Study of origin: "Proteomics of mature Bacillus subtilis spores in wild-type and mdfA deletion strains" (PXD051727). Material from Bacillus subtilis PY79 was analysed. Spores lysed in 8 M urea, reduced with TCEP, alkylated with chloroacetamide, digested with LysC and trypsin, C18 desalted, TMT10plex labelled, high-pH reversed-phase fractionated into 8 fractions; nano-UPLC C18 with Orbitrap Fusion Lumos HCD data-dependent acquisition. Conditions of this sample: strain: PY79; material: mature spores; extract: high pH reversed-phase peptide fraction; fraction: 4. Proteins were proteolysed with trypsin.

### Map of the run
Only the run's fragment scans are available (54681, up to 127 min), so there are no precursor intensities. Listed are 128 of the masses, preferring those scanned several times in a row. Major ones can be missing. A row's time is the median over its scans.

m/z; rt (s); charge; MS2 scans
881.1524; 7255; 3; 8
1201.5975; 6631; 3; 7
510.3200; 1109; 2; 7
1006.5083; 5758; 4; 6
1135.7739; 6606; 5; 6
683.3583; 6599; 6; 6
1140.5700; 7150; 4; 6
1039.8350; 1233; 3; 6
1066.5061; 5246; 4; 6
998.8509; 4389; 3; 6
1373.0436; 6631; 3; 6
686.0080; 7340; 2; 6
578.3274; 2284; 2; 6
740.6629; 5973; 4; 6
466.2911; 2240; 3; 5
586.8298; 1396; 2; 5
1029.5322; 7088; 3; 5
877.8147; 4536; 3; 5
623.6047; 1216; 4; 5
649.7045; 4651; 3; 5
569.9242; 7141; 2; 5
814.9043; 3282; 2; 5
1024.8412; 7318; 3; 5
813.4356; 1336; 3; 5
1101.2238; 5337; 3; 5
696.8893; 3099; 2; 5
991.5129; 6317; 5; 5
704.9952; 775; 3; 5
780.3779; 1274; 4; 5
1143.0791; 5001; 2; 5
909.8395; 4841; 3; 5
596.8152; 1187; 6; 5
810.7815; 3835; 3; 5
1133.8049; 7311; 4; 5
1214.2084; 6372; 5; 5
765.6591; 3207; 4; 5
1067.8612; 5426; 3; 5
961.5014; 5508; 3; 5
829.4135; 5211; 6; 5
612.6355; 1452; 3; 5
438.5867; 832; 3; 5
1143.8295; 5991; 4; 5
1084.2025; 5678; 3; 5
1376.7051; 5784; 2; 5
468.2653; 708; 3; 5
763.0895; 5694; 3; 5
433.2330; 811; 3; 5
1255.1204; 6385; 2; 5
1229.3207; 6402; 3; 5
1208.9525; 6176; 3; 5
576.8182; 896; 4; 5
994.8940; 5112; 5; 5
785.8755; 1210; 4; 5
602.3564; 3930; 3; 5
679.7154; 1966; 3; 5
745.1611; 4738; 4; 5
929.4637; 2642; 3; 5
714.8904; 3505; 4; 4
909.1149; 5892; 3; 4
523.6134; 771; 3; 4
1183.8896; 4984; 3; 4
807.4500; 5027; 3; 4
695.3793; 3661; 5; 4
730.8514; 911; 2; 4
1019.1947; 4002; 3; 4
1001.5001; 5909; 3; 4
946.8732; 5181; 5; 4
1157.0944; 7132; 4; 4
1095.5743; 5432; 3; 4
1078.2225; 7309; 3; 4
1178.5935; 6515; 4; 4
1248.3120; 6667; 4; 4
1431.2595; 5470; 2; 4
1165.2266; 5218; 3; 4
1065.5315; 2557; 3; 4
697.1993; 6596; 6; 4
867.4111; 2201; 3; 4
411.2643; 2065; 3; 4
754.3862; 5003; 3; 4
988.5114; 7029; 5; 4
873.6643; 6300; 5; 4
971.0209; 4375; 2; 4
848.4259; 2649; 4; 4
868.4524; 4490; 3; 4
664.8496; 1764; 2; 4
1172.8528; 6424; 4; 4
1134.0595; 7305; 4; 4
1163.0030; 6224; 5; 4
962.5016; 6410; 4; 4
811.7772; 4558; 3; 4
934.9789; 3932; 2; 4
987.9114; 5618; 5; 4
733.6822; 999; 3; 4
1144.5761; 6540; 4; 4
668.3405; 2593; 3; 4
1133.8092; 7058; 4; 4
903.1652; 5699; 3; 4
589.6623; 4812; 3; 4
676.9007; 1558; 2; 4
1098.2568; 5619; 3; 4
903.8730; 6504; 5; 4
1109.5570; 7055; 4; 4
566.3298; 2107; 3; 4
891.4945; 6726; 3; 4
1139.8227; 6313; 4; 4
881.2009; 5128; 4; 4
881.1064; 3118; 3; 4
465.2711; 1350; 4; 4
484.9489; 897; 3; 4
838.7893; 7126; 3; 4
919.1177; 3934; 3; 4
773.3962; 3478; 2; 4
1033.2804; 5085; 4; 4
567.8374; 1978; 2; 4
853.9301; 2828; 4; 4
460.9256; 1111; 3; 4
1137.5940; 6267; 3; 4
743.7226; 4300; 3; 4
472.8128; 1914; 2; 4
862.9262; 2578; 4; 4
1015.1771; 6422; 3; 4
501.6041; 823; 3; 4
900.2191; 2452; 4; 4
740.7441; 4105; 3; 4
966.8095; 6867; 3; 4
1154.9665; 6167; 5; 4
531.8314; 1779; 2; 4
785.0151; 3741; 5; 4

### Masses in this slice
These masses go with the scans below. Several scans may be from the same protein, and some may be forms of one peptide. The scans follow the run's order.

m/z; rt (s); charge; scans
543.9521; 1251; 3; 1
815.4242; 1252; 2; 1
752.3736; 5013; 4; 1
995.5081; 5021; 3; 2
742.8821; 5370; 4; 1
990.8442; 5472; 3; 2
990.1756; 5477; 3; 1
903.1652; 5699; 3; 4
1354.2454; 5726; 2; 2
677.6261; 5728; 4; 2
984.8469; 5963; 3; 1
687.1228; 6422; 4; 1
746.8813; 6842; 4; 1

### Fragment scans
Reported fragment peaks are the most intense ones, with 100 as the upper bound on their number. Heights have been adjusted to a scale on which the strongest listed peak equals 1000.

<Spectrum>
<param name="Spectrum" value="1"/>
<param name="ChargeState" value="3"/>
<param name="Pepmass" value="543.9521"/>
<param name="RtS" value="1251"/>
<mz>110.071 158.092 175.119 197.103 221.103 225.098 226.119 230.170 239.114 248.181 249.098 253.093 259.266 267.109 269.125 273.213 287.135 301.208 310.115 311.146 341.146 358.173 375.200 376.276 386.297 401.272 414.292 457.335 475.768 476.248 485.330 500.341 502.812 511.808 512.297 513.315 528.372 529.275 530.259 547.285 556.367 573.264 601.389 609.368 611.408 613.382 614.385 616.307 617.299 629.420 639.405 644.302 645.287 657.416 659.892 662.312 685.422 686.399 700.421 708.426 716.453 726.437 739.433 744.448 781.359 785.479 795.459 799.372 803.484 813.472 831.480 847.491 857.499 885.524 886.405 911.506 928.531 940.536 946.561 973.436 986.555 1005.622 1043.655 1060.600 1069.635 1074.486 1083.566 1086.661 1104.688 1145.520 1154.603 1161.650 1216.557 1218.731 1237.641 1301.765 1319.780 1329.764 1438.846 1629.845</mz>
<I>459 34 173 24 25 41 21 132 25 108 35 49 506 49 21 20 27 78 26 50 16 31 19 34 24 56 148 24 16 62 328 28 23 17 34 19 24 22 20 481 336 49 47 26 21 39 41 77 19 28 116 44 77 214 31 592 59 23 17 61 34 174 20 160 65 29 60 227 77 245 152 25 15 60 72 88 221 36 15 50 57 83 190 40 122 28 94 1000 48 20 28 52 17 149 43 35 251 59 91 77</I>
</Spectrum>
Peak assignments:
* 110.071 = Imm-H
* 158.092 = y1-17
* 175.119 = y1
* 197.103 = internal SH-28
* 225.098 = internal SH
* 230.170 = whole tag
* 253.093 = internal HN(+0.98)
* 273.213 = a1
* 287.135 = y2-17
* 301.208 = b1
* 358.173 = y3-17
* 375.200 = y3
* 386.297 = a2
* 414.292 = b2
* 457.335 = a3
* 475.768 = b8-18^2+
* 476.248 = y4
* 485.330 = b3
* 528.372 = a4
* 529.275 = y5-18
* 530.259 = y5-17
* 547.285 = y5
* 556.367 = b4
* 573.264 = y11^2+
* 629.420 = a5
* 639.405 = b5-18
* 644.302 = y6-18
* 645.287 = y6-17
* 657.416 = b5
* 662.312 = y6
* 716.453 = a6
* 726.437 = b6-18
* 744.448 = b6
* 781.359 = y7-18
* 799.372 = y7
* 803.484 = a7
* 813.472 = b7-18
* 831.480 = b7
* 886.405 = y8
* 973.436 = y9
* 1074.486 = y10
* 1083.566 = b9
* 1145.520 = y11
* 1154.603 = b10
* 1216.557 = y12
* 1237.641 = b11-18
* 1629.845 = p
Best match: (+229.16)-ALAATSSHN(+0.98)ATAER (prob. 99%)
Protein: Stage V sporulation protein AD (spoVAD, P40869)

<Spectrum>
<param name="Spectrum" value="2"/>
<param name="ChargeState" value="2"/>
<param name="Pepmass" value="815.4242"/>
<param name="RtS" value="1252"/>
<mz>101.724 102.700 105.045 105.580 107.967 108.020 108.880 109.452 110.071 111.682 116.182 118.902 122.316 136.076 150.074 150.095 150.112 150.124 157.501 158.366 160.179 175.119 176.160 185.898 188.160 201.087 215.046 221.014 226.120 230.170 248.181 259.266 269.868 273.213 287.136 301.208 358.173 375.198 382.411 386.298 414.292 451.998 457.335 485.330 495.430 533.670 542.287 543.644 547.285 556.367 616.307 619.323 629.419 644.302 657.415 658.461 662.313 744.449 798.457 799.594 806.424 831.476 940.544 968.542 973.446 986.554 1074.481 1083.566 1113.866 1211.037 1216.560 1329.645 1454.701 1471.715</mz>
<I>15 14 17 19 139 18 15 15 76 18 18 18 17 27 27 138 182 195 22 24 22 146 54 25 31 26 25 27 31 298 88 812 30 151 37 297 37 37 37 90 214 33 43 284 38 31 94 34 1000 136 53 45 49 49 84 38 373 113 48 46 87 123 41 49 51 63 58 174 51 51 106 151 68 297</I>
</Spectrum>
The same neutral mass as scan 1, in a different charge state and at about the same time. Recurring here: that scan's b9, y1, y3, y5, y6, y9, y10 and y12.
Peak assignments:
* 110.071 = Imm-H
* 175.119 = y1
* 201.087 = internal AE
* 230.170 = whole tag
* 273.213 = a1
* 287.136 = y2-17
* 301.208 = b1
* 358.173 = y3-17
* 375.198 = y3
* 386.298 = a2
* 414.292 = b2
* 457.335 = a3
* 485.330 = b3
* 542.287 = b9^2+
* 547.285 = y5
* 556.367 = b4
* 619.323 = b11-18^2+
* 629.419 = a5
* 644.302 = y6-18
* 657.415 = b5
* 662.313 = y6
* 744.449 = b6
* 806.424 = p-18^2+
* 831.476 = b7
* 940.544 = a8
* 968.542 = b8
* 973.446 = y9
* 1074.481 = y10
* 1083.566 = b9
* 1216.560 = y12
* 1329.645 = y13
Best match: (+229.16)-ALAATSSHN(+0.98)ATAER (prob. 99%)
Protein: Stage V sporulation protein AD (spoVAD, P40869)

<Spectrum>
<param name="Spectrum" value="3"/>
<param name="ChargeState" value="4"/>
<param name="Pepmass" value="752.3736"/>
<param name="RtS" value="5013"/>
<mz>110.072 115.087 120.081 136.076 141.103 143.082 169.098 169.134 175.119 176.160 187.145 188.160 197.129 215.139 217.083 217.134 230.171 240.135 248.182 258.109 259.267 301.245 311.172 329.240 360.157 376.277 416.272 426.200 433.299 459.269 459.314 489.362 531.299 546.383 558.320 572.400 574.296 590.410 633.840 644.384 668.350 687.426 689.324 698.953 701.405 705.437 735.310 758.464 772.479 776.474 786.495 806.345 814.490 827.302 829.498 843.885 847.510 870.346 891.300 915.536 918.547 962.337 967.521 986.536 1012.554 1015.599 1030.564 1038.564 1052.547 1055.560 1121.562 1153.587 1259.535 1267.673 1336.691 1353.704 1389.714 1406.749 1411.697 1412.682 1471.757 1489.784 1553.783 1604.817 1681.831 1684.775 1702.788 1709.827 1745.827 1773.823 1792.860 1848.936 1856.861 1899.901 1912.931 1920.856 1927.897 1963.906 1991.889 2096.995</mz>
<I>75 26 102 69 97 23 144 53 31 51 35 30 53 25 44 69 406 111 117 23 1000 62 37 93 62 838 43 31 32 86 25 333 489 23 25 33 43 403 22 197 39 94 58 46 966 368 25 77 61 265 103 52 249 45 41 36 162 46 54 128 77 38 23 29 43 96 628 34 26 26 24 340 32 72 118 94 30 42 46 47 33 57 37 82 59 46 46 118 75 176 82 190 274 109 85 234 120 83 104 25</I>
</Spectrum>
Peak assignments:
* 115.087 = internal AA-28
* 120.081 = Imm-F
* 141.103 = internal AP-28
* 143.082 = internal AA
* 169.098 = internal AP
* 187.145 = internal IT-28
* 197.129 = internal IT-18
* 215.139 = internal IT
* 217.083 = internal TD
* 230.171 = whole tag
* 240.135 = internal APA
* 258.109 = internal AAD
* 301.245 = a1
* 311.172 = internal APAA
* 329.240 = b1
* 360.157 = internal DPF
* 376.277 = y1
* 416.272 = b2
* 426.200 = internal PAAAD
* 489.362 = y2
* 531.299 = b3
* 572.400 = y3-18
* 590.410 = y3
* 644.384 = b4
* 687.426 = y4-18
* 701.405 = b5
* 705.437 = y4
* 758.464 = y5-18
* 776.474 = y5
* 786.495 = a6
* 814.490 = b6
* 829.498 = y6-18
* 847.510 = y6
* 915.536 = b7
* 918.547 = y7
* 1012.554 = b8-18
* 1015.599 = y8
* 1030.564 = b8
* 1991.889 = b17
Best match: (+229.16)-VSDLGITDPFDMGSAM(+15.99)APAAADTIK(+229.16), carrying a potassium ion in place of a proton (+37.956 Da) at an undetermined site (prob. 60%); or (+229.16)-VSDLGITDPFDM(+15.99)GSAMAPAAADTIK(+229.16), carrying a potassium ion in place of a proton (+37.956 Da) at an undetermined site (prob. 30%)
Protein: Stage V sporulation protein AD (spoVAD, P40869)

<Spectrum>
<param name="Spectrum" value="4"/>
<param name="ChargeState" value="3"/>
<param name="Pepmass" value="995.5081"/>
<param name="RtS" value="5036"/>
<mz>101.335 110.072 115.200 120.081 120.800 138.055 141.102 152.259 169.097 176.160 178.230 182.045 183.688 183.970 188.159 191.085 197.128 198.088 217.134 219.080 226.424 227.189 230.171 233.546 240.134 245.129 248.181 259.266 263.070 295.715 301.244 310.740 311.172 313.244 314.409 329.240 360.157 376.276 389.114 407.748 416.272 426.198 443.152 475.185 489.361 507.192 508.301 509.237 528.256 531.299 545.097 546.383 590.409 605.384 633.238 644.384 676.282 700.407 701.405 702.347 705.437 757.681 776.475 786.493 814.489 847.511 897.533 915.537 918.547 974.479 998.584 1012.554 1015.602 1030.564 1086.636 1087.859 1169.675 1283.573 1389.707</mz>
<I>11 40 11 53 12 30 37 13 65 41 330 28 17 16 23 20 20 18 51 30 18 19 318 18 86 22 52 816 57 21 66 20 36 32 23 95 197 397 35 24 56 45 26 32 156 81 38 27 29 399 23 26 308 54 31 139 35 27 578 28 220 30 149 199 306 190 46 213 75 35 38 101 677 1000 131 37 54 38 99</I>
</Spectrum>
Peak assignments:
* 120.081 = Imm-F
* 141.102 = internal AP-28
* 169.097 = internal AP
* 191.085 = internal AM(+15.99)-28
* 217.134 = internal PF-28
* 219.080 = internal AM(+15.99)
* 230.171 = whole tag
* 240.134 = internal APA
* 245.129 = internal PF
* 263.070 = internal DM(+15.99)
* 301.244 = a1
* 311.172 = internal APAA
* 329.240 = b1
* 360.157 = internal DPF
* 376.276 = y1
* 416.272 = b2
* 426.198 = internal PAAAD
* 475.185 = internal DPFD
* 489.361 = y2
* 507.192 = internal PFDM(+15.99)
* 508.301 = y8^2+
* 531.299 = b3
* 590.409 = y3
* 644.384 = b4
* 701.405 = b5
* 705.437 = y4
* 776.475 = y5
* 786.493 = a6
* 814.489 = b6
* 847.511 = y6
* 897.533 = b7-18
* 915.537 = b7
* 918.547 = y7
* 1012.554 = b8-18
* 1015.602 = y8
* 1030.564 = b8
* 1086.636 = y9
* 1169.675 = y10-64
* 1389.707 = b11
Best match: (+229.16)-VSDLGITDPFDM(+15.99)GSAM(+15.99)APAAADTIK(+229.16) (prob. 99%)
Protein: Stage V sporulation protein AD (spoVAD, P40869)

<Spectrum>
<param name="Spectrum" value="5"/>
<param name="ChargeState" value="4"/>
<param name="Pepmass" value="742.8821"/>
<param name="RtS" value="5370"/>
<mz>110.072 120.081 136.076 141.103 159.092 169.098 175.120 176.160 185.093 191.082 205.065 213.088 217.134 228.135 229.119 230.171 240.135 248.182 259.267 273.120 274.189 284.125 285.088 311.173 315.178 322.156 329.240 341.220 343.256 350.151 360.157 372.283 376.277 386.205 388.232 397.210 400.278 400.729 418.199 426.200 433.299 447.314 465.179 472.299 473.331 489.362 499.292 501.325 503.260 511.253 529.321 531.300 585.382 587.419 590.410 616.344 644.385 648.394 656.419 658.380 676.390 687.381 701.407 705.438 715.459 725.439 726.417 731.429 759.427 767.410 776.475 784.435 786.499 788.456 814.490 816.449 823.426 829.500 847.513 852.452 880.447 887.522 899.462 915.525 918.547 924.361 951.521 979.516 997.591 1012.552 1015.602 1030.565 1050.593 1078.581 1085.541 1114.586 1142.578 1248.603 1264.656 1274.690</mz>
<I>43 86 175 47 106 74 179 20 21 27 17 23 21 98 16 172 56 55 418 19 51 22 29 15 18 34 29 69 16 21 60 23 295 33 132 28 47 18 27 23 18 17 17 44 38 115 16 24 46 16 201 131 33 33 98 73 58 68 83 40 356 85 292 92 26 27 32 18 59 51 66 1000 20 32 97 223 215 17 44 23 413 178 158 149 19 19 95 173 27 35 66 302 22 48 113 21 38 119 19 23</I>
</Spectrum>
Compared with scan 4, the neutral mass is about 16.00 Da lighter. Shared peaks include scan 4's y1, y2, y3, y4, y5, y6, y7 and y8.
Peak assignments:
* 120.081 = Imm-F
* 230.171 = whole tag
* 240.135 = internal APA
* 311.173 = internal APAA
* 329.240 = b1
* 360.157 = internal DPF
* 376.277 = y1
* 426.200 = internal PAAAD
* 489.362 = y2
* 531.300 = b3
* 590.410 = y3
* 644.385 = b4
* 701.407 = b5
* 705.438 = y4
* 776.475 = y5
* 786.499 = a6
* 814.490 = b6
* 829.500 = y6-18
* 847.513 = y6
* 918.547 = y7
* 997.591 = y8-18
* 1012.552 = b8-18
* 1015.602 = y8
* 1030.565 = b8
* 1274.690 = b10
Best match: (+229.16)-VSDLGITDPFDMGSAM(+15.99)APAAADTIK(+229.16) (prob. 50%); or (+229.16)-VSDLGITDPFDM(+15.99)GSAMAPAAADTIK(+229.16) (prob. 50%)
Protein: Stage V sporulation protein AD (spoVAD, P40869)

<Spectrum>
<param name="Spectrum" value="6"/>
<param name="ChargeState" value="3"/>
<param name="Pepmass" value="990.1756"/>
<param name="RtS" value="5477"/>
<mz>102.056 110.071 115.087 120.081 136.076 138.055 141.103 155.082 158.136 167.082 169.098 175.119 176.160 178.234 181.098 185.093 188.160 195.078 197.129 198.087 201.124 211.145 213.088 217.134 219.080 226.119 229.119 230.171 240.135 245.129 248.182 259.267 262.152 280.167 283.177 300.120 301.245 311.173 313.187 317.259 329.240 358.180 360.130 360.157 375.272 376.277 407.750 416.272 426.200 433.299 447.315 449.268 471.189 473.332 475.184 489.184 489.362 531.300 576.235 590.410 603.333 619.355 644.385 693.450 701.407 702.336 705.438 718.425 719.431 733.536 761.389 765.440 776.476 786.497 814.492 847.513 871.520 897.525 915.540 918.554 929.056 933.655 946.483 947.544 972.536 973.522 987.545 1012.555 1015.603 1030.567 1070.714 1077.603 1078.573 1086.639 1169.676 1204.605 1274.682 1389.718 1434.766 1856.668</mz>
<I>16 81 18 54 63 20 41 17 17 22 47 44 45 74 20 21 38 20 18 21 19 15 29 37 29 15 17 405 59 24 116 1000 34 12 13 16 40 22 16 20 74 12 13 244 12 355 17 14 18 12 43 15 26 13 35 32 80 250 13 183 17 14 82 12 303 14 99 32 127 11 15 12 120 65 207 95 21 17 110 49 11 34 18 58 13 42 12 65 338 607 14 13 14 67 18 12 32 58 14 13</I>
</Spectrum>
Compared with scan 4, this peptide measures about 16.00 Da lighter. Shared peaks include that scan's y2, y3, y4, y5, y6, y7, y8 and y9.
Peak assignments:
* 120.081 = Imm-F
* 141.103 = internal AP-28
* 169.098 = internal AP
* 185.093 = internal DP-28
* 201.124 = internal DL-28
* 213.088 = internal DP
* 217.134 = internal PF-28
* 219.080 = internal AM(+15.99)
* 229.119 = internal DL
* 230.171 = whole tag
* 240.135 = internal APA
* 245.129 = internal PF
* 301.245 = a1
* 311.173 = internal APAA
* 329.240 = b1
* 360.157 = internal DPF
* 376.277 = y1
* 416.272 = b2
* 426.200 = internal PAAAD
* 475.184 = internal DPFD
* 489.362 = y2
* 531.300 = b3
* 590.410 = y3
* 644.385 = b4
* 701.407 = b5
* 705.438 = y4
* 776.476 = y5
* 786.497 = a6
* 814.492 = b6
* 847.513 = y6
* 897.525 = b7-18
* 915.540 = b7
* 918.554 = y7
* 1012.555 = b8-18
* 1015.603 = y8
* 1030.567 = b8
* 1086.639 = y9
* 1169.676 = y10-64
* 1274.682 = b10
* 1389.718 = b11
Best match: (+229.16)-VSDLGITDPFDMGSAM(+15.99)APAAADTIK(+229.16) (prob. 60%); or (+229.16)-VSDLGITDPFDM(+15.99)GSAMAPAAADTIK(+229.16) (prob. 35%)
Protein: Stage V sporulation protein AD (spoVAD, P40869)

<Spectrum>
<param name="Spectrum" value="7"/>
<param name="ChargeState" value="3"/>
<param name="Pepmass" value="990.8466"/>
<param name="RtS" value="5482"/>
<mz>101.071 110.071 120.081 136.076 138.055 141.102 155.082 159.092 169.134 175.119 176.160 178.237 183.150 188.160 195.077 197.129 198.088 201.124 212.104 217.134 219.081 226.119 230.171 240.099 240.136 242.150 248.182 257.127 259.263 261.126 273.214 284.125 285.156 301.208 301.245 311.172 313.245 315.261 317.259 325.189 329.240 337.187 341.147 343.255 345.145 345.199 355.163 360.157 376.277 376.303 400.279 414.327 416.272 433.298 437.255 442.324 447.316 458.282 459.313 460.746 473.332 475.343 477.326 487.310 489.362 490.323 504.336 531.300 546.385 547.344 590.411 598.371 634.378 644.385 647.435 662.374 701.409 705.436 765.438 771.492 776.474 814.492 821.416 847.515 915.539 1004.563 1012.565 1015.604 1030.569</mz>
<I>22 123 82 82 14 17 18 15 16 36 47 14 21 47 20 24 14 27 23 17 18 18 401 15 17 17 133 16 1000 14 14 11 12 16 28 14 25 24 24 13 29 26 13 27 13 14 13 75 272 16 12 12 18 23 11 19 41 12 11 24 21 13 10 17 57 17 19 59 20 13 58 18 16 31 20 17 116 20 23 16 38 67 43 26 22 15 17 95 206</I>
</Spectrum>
Peak assignments:
* 120.081 = Imm-F
* 230.171 = whole tag
* 240.136 = internal APA
* 301.245 = a1
* 311.172 = internal APAA
* 329.240 = b1
* 360.157 = internal DPF
* 376.277 = y1
* 416.272 = b2
* 489.362 = y2
* 531.300 = b3
* 590.411 = y3
* 644.385 = b4
* 701.409 = b5
* 705.436 = y4
* 776.474 = y5
* 814.492 = b6
* 847.515 = y6
* 915.539 = b7
* 1012.565 = b8-18
* 1015.604 = y8
* 1030.569 = b8
Best match: (+229.16)-VSDLGITDPFDMGSAM(+15.99)APAAADTIK(+229.16) picked at isotope +2 (prob. 65%); or (+229.16)-VSDLGITDPFDM(+15.99)GSAMAPAAADTIK(+229.16) picked at isotope +2 (prob. 30%)
Protein: Stage V sporulation protein AD (spoVAD, P40869)

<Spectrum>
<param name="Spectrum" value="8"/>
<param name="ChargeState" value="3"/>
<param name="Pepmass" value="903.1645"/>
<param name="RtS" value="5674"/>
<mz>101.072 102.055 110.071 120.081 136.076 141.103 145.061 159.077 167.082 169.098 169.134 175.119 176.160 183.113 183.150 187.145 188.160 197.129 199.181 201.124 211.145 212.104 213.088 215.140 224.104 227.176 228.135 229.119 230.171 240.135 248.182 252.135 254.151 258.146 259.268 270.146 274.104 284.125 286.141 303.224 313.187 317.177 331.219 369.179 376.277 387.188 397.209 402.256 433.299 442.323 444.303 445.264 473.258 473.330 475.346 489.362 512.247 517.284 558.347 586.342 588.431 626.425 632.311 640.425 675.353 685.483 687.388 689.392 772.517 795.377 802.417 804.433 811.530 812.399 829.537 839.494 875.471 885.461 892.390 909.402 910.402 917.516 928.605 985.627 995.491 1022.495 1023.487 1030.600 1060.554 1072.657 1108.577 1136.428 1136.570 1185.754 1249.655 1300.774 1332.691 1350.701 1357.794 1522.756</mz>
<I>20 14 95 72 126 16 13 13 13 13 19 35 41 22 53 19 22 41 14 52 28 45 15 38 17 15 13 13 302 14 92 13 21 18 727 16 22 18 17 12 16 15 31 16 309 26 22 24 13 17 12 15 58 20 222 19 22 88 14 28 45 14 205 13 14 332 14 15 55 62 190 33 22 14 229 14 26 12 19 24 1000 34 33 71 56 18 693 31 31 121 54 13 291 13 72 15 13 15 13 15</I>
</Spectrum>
Peak assignments:
* 136.076 = Imm-Y
* 145.061 = internal SG
* 159.077 = internal TG
* 183.113 = internal LS-18
* 183.150 = internal PI-28
* 187.145 = internal LT-28
* 197.129 = internal LT-18
* 199.181 = internal LI-28
* 201.124 = internal LS
* 211.145 = internal PI
* 215.140 = internal LT
* 227.176 = internal LI
* 229.119 = internal DL
* 230.171 = whole tag
* 240.135 = internal LSG-18
* 258.146 = internal LSG
* 274.104 = internal TGD
* 286.141 = internal GDL
* 303.224 = a1
* 331.219 = b1
* 376.277 = y1
* 387.188 = internal LTGD
* 402.256 = b2
* 475.346 = y2
* 517.284 = b3
* 588.431 = y3
* 632.311 = b4
* 685.483 = y4
* 772.517 = y5
* 795.377 = b5
* 811.530 = y6-18
* 829.537 = y6
* 892.390 = b6-18
* 910.402 = b6
* 928.605 = y7
* 985.627 = y8
* 995.491 = a7
* 1023.487 = b7
* 1072.657 = y9
* 1108.577 = a8
* 1136.570 = b8
* 1185.754 = y10
* 1249.655 = b9
* 1300.774 = y11
* 1332.691 = b10-18
* 1350.701 = b10
* 1357.794 = y12
* 1522.756 = b12
Best match: (+229.16)-TADDYDLILTGDLSGVGSPIVK(+229.16) (prob. 99%)
Protein: Stage V sporulation protein AD (spoVAD, P40869)

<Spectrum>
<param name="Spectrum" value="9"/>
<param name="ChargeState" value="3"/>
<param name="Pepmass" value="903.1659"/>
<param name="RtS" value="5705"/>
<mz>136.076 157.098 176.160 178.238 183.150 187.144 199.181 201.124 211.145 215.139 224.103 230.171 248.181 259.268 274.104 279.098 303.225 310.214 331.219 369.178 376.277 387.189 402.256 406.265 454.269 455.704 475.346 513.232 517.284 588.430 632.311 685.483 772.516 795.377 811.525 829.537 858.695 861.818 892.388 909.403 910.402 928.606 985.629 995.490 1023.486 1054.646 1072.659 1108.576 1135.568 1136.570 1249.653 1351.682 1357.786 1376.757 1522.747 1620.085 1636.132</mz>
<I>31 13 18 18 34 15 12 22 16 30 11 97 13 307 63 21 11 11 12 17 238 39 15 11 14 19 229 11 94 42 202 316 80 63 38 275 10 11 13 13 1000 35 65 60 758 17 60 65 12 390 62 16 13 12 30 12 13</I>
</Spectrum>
Same precursor as scan 8. Shared peaks include scan 8's y3, y4, y5, y6, y7, y8, y9 and y12.
Peak assignments:
* 136.076 = Imm-Y
* 157.098 = internal GV
* 183.150 = internal PI-28
* 187.144 = internal LT-28
* 201.124 = internal LS
* 211.145 = internal PI
* 215.139 = internal LT
* 230.171 = whole tag
* 274.104 = internal TGD
* 279.098 = internal DY
* 303.225 = a1
* 310.214 = internal PIV
* 331.219 = b1
* 376.277 = y1
* 387.189 = internal LTGD
* 402.256 = b2
* 406.265 = y6-18^2+
* 475.346 = y2
* 517.284 = b3
* 588.430 = y3
* 632.311 = b4
* 685.483 = y4
* 772.516 = y5
* 795.377 = b5
* 811.525 = y6-18
* 829.537 = y6
* 892.388 = b6-18
* 910.402 = b6
* 928.606 = y7
* 985.629 = y8
* 995.490 = a7
* 1023.486 = b7
* 1054.646 = y9-18
* 1072.659 = y9
* 1108.576 = a8
* 1136.570 = b8
* 1249.653 = b9
* 1357.786 = y12
* 1522.747 = b12
Best match: (+229.16)-TADDYDLILTGDLSGVGSPIVK(+229.16) (prob. 99%)
Protein: Stage V sporulation protein AD (spoVAD, P40869)

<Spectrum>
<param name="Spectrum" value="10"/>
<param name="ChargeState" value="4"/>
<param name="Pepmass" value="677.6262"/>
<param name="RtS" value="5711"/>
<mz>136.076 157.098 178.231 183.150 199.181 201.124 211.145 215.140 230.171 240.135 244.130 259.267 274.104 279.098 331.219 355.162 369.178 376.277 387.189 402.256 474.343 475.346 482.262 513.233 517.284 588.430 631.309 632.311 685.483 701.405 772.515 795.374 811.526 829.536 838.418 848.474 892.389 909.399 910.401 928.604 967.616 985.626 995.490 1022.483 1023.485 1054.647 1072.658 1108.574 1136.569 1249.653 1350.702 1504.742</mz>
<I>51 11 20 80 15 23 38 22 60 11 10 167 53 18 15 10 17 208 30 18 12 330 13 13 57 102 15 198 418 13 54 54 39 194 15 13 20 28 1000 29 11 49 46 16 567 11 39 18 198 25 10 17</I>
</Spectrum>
Same neutral mass as scan 9, in a different charge state and at about the same time. Recurring here: that scan's y2, y3, y4, y5, y6, y7, y8 and y9.
Peak assignments:
* 136.076 = Imm-Y
* 157.098 = internal GV
* 183.150 = internal PI-28
* 201.124 = internal LS
* 211.145 = internal PI
* 215.140 = internal LT
* 230.171 = whole tag
* 244.130 = internal SGV
* 274.104 = internal TGD
* 279.098 = internal DY
* 331.219 = b1
* 376.277 = y1
* 387.189 = internal LTGD
* 402.256 = b2
* 475.346 = y2
* 517.284 = b3
* 588.430 = y3
* 632.311 = b4
* 685.483 = y4
* 772.515 = y5
* 795.374 = b5
* 811.526 = y6-18
* 829.536 = y6
* 892.389 = b6-18
* 910.401 = b6
* 928.604 = y7
* 967.616 = y8-18
* 985.626 = y8
* 995.490 = a7
* 1023.485 = b7
* 1054.647 = y9-18
* 1072.658 = y9
* 1108.574 = a8
* 1136.569 = b8
* 1249.653 = b9
* 1350.702 = b10
* 1504.742 = b12-18
Best match: (+229.16)-TADDYDLILTGDLSGVGSPIVK(+229.16) (prob. 99%)
Protein: Stage V sporulation protein AD (spoVAD, P40869)

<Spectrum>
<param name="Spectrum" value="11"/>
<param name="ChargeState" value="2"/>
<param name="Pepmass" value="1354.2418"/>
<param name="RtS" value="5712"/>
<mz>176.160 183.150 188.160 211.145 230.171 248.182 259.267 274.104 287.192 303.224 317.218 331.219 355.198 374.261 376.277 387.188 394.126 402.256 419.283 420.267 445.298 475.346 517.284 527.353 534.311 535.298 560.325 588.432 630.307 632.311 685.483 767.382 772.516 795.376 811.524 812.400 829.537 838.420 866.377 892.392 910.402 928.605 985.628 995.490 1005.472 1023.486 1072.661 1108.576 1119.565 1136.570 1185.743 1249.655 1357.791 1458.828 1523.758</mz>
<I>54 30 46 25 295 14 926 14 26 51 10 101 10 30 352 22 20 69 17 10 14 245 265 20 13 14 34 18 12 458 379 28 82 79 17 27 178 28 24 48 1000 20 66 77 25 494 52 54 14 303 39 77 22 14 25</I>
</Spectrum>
Same neutral mass as scan 8, at another charge. The peaks in common include scan 8's y4, y5, y6, y7, y8, y9, y10 and y12.
Peak assignments:
* 183.150 = internal PI-28
* 211.145 = internal PI
* 230.171 = whole tag
* 274.104 = internal TGD
* 303.224 = a1
* 331.219 = b1
* 355.198 = internal GSPI
* 374.261 = a2
* 376.277 = y1
* 387.188 = internal LTGD
* 394.126 = internal DDY
* 402.256 = b2
* 475.346 = y2
* 517.284 = b3
* 588.432 = y3
* 632.311 = b4
* 685.483 = y4
* 767.382 = a5
* 772.516 = y5
* 795.376 = b5
* 811.524 = y6-18
* 829.537 = y6
* 892.392 = b6-18
* 910.402 = b6
* 928.605 = y7
* 985.628 = y8
* 995.490 = a7
* 1005.472 = b7-18
* 1023.486 = b7
* 1072.661 = y9
* 1108.576 = a8
* 1136.570 = b8
* 1185.743 = y10
* 1249.655 = b9
* 1357.791 = y12
* 1458.828 = y13
Best match: (+229.16)-TADDYDLILTGDLSGVGSPIVK(+229.16) (prob. 99%)
Protein: Stage V sporulation protein AD (spoVAD, P40869)

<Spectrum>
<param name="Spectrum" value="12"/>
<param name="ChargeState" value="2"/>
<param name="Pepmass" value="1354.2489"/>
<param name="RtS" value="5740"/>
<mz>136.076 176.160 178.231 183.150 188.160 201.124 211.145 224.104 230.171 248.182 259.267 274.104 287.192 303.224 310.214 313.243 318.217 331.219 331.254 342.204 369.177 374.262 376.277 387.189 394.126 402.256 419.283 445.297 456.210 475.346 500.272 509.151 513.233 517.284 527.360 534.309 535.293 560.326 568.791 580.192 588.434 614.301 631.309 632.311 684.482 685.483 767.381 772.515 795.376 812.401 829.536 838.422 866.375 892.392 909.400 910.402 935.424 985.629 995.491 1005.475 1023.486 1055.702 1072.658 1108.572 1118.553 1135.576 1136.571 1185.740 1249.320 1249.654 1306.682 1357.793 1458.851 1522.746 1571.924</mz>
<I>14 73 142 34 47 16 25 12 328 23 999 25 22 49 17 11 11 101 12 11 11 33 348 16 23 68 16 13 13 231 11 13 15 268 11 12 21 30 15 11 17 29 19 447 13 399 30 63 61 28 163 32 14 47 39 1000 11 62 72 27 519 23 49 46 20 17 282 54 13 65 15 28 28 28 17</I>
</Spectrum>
The same neutral mass as scan 9, in a different charge state. Shared peaks include that scan's y2, y3, y4, y5, y6, y8, y9 and y12.
Peak assignments:
* 136.076 = Imm-Y
* 183.150 = internal PI-28
* 201.124 = internal LS
* 211.145 = internal PI
* 230.171 = whole tag
* 274.104 = internal TGD
* 303.224 = a1
* 310.214 = internal PIV
* 331.219 = b1
* 342.204 = internal DLI
* 374.262 = a2
* 376.277 = y1
* 387.189 = internal LTGD
* 394.126 = internal DDY
* 402.256 = b2
* 475.346 = y2
* 509.151 = internal DDYD
* 517.284 = b3
* 588.434 = y3
* 614.301 = b4-18
* 632.311 = b4
* 685.483 = y4
* 767.381 = a5
* 772.515 = y5
* 795.376 = b5
* 829.536 = y6
* 892.392 = b6-18
* 910.402 = b6
* 985.629 = y8
* 995.491 = a7
* 1005.475 = b7-18
* 1023.486 = b7
* 1072.658 = y9
* 1108.572 = a8
* 1118.553 = b8-18
* 1136.571 = b8
* 1185.740 = y10
* 1249.654 = b9
* 1357.793 = y12
* 1458.851 = y13
* 1522.746 = b12
* 1571.924 = y14
Best match: (+229.16)-TADDYDLILTGDLSGVGSPIVK(+229.16) (prob. 99%)
Protein: Stage V sporulation protein AD (spoVAD, P40869)

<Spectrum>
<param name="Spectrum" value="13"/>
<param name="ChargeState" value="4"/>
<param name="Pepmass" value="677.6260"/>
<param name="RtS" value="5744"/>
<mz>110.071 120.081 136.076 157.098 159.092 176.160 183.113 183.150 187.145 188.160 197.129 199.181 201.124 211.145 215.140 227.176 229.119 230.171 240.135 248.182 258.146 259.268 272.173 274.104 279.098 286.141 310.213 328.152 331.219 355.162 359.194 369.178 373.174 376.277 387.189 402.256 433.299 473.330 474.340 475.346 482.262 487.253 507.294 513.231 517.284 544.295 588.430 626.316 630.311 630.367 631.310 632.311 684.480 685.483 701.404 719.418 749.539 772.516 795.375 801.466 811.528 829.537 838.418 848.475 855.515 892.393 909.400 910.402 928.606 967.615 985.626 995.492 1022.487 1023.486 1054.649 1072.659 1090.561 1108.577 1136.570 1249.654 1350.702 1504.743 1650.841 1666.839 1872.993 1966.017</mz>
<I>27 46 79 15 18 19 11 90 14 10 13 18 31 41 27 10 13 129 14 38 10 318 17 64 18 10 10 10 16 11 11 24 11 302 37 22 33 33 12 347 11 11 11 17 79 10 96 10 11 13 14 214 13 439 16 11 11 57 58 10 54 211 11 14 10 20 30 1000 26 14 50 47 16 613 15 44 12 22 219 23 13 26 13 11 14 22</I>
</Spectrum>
The same precursor as scan 10. The peaks in common include that scan's y2, y3, y4, y5, y6, y7, y8 and y9.
Peak assignments:
* 136.076 = Imm-Y
* 157.098 = internal GV
* 183.113 = internal LS-18
* 183.150 = internal PI-28
* 187.145 = internal LT-28
* 197.129 = internal LT-18
* 199.181 = internal LI-28
* 201.124 = internal LS
* 211.145 = internal PI
* 215.140 = internal LT
* 227.176 = internal LI
* 229.119 = internal DL
* 230.171 = whole tag
* 240.135 = internal LSG-18
* 258.146 = internal LSG
* 274.104 = internal TGD
* 279.098 = internal DY
* 286.141 = internal GDL
* 310.213 = internal PIV
* 331.219 = b1
* 373.174 = internal GDLS
* 376.277 = y1
* 387.189 = internal LTGD
* 402.256 = b2
* 475.346 = y2
* 517.284 = b3
* 588.430 = y3
* 632.311 = b4
* 685.483 = y4
* 772.516 = y5
* 795.375 = b5
* 811.528 = y6-18
* 829.537 = y6
* 892.393 = b6-18
* 910.402 = b6
* 928.606 = y7
* 967.615 = y8-18
* 985.626 = y8
* 995.492 = a7
* 1023.486 = b7
* 1054.649 = y9-18
* 1072.659 = y9
* 1108.577 = a8
* 1136.570 = b8
* 1249.654 = b9
* 1350.702 = b10
* 1504.743 = b12-18
Best match: (+229.16)-TADDYDLILTGDLSGVGSPIVK(+229.16) (prob. 99%)
Protein: Stage V sporulation protein AD (spoVAD, P40869)

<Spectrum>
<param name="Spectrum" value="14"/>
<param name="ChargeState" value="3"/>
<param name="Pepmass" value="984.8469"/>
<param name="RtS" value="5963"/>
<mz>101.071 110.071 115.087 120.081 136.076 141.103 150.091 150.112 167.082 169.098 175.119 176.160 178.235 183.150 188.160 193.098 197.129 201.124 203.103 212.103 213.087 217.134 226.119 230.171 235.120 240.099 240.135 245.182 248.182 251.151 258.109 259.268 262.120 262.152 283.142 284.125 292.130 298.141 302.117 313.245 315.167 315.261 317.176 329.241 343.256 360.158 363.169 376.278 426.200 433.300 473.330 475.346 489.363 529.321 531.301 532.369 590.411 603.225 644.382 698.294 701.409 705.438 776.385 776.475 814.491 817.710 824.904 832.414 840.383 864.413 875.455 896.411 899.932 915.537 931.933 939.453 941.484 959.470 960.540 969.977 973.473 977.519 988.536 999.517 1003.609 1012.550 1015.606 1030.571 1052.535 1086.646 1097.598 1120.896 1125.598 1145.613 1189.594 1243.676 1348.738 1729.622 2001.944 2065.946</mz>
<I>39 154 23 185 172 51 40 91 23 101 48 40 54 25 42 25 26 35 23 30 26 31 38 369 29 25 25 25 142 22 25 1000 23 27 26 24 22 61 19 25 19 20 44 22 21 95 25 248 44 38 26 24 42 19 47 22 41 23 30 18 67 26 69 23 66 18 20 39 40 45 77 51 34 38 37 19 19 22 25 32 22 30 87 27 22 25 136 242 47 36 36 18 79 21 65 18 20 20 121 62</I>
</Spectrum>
Relative to scan 4, this peptide measures about 31.98 Da lighter. The peaks in common include scan 4's b8, y1, y2, y3, y4, y5, y8 and y9.
Peak assignments:
* 120.081 = Imm-F
* 230.171 = whole tag
* 240.135 = internal APA
* 245.182 = y2^2+
* 258.109 = internal AAD
* 329.241 = b1
* 360.158 = internal DPF
* 376.278 = y1
* 426.200 = internal PAAAD
* 489.363 = y2
* 531.301 = b3
* 590.411 = y3
* 644.382 = b4
* 701.409 = b5
* 705.438 = y4
* 776.475 = y5
* 814.491 = b6
* 915.537 = b7
* 1012.550 = b8-18
* 1015.606 = y8
* 1030.571 = b8
* 1086.646 = y9
Best match: (+229.16)-VSDLGITDPFDMGSAMAPAAADTIK(+229.16) (prob. 90%)
Protein: Stage V sporulation protein AD (spoVAD, P40869)

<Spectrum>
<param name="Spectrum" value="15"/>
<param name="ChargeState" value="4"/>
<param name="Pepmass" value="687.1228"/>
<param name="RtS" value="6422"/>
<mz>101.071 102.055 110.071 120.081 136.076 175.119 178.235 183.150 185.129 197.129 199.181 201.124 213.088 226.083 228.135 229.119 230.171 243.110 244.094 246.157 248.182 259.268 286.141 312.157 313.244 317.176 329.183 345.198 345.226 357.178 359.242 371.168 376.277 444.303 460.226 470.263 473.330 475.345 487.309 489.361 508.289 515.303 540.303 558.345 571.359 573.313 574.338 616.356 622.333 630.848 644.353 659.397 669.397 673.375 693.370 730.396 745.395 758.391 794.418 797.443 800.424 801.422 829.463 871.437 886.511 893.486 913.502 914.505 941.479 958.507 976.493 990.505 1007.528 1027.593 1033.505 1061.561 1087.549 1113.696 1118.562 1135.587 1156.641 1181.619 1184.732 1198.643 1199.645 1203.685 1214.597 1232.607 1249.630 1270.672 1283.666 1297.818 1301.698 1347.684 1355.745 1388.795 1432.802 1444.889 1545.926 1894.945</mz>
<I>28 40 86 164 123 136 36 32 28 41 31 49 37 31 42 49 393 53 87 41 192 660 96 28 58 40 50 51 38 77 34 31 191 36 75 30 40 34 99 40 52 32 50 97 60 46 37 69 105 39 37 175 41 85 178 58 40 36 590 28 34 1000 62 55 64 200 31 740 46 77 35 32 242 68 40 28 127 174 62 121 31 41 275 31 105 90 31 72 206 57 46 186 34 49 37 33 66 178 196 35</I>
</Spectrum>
Peak assignments:
* 101.071 = Imm-Q
* 136.076 = Imm-Y
* 175.119 = y1
* 185.129 = internal LA
* 201.124 = internal VT
* 228.135 = internal LN
* 229.119 = internal DI
* 230.171 = whole tag
* 243.110 = internal NQ
* 244.094 = internal AGD
* 246.157 = y2
* 286.141 = internal GDL
* 345.198 = b1
* 345.226 = y3
* 357.178 = internal LAGD
* 460.226 = b2
* 508.289 = y4
* 573.313 = b3
* 622.333 = y5
* 693.370 = y6
* 794.418 = y7
* 801.422 = b5
* 886.511 = a6
* 893.486 = y8
* 914.505 = b6
* 990.505 = y9-17
* 1007.528 = y9
* 1027.593 = b7
* 1118.562 = y10-17
* 1135.587 = y10
* 1232.607 = y11-17
* 1249.630 = y11
* 1270.672 = b10
Best match: (+229.16)-DDIDLLLAGDLLNQNVTANYVAR (prob. 99%)
Protein: Stage V sporulation protein AD (spoVAD, P40869)

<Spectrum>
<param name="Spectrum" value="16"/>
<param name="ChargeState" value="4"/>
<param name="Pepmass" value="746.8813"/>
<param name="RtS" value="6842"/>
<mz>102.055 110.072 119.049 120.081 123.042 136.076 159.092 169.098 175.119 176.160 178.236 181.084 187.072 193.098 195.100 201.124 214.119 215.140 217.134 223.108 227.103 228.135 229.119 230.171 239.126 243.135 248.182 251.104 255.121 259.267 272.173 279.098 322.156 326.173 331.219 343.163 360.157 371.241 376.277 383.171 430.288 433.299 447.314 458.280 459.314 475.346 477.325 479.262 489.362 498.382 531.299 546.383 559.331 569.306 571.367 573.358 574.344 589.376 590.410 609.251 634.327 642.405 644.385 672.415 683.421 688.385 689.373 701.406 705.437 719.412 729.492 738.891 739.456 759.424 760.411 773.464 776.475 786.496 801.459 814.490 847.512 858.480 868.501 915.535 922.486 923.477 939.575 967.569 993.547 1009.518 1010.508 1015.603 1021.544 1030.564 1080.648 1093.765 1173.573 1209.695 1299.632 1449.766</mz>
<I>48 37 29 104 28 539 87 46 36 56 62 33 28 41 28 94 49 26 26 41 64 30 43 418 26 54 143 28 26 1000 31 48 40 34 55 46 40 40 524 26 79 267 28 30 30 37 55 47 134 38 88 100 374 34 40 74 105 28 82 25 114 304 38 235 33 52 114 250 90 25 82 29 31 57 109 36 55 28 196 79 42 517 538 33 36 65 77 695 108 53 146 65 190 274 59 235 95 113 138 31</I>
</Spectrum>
Same neutral mass as scan 4, in a different charge state, but 30 min later. The peaks in common include scan 4's b8, y1, y2, y3, y4, y5, y6 and y8.
Peak assignments:
* 120.081 = Imm-F
* 230.171 = whole tag
* 376.277 = y1
* 489.362 = y2
* 531.299 = b3
* 590.410 = y3
* 644.385 = b4
* 701.406 = b5
* 705.437 = y4
* 776.475 = y5
* 786.496 = a6
* 814.490 = b6
* 847.512 = y6
* 915.535 = b7
* 1015.603 = y8
* 1030.564 = b8
Best match: (+229.16)-VSDLGITDPFDM(+15.99)GSAM(+15.99)APAAADTIK(+229.16) (prob. 99%)
Protein: Stage V sporulation protein AD (spoVAD, P40869)

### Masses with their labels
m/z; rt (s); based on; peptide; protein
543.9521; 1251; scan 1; (+229.16)-ALAATSSHN(+0.98)ATAER; spoVAD
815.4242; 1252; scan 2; (+229.16)-ALAATSSHN(+0.98)ATAER; spoVAD
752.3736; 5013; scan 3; (+229.16)-VSDLGITDPFDMGSAM(+15.99)APAAADTIK(+229.16) + a potassium ion in place of a proton (+37.956 Da) (site open) (site uncertain); spoVAD
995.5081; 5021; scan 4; (+229.16)-VSDLGITDPFDM(+15.99)GSAM(+15.99)APAAADTIK(+229.16); spoVAD
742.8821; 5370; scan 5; (+229.16)-VSDLGITDPFDMGSAM(+15.99)APAAADTIK(+229.16) (site uncertain); spoVAD
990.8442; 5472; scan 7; (+229.16)-VSDLGITDPFDMGSAM(+15.99)APAAADTIK(+229.16) picked at isotope +2 (site uncertain); spoVAD
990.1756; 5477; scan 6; (+229.16)-VSDLGITDPFDMGSAM(+15.99)APAAADTIK(+229.16) (site uncertain); spoVAD
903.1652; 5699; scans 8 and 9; (+229.16)-TADDYDLILTGDLSGVGSPIVK(+229.16); spoVAD
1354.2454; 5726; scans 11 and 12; (+229.16)-TADDYDLILTGDLSGVGSPIVK(+229.16); spoVAD
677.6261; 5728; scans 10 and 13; (+229.16)-TADDYDLILTGDLSGVGSPIVK(+229.16); spoVAD
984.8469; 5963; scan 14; (+229.16)-VSDLGITDPFDMGSAMAPAAADTIK(+229.16); spoVAD
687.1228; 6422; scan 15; (+229.16)-DDIDLLLAGDLLNQNVTANYVAR; spoVAD
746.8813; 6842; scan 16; (+229.16)-VSDLGITDPFDM(+15.99)GSAM(+15.99)APAAADTIK(+229.16); spoVAD

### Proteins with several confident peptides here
- Scans 1, 2, 3, 4, 5, 6, 7, 8, 9, 10, 11, 12, 13, 14, 15 and 16: 4 peptides of Stage V sporulation protein AD (spoVAD, P40869). These scans cover residues 75-97, 132-145, 190-214 and 223-244 of its 338 residues.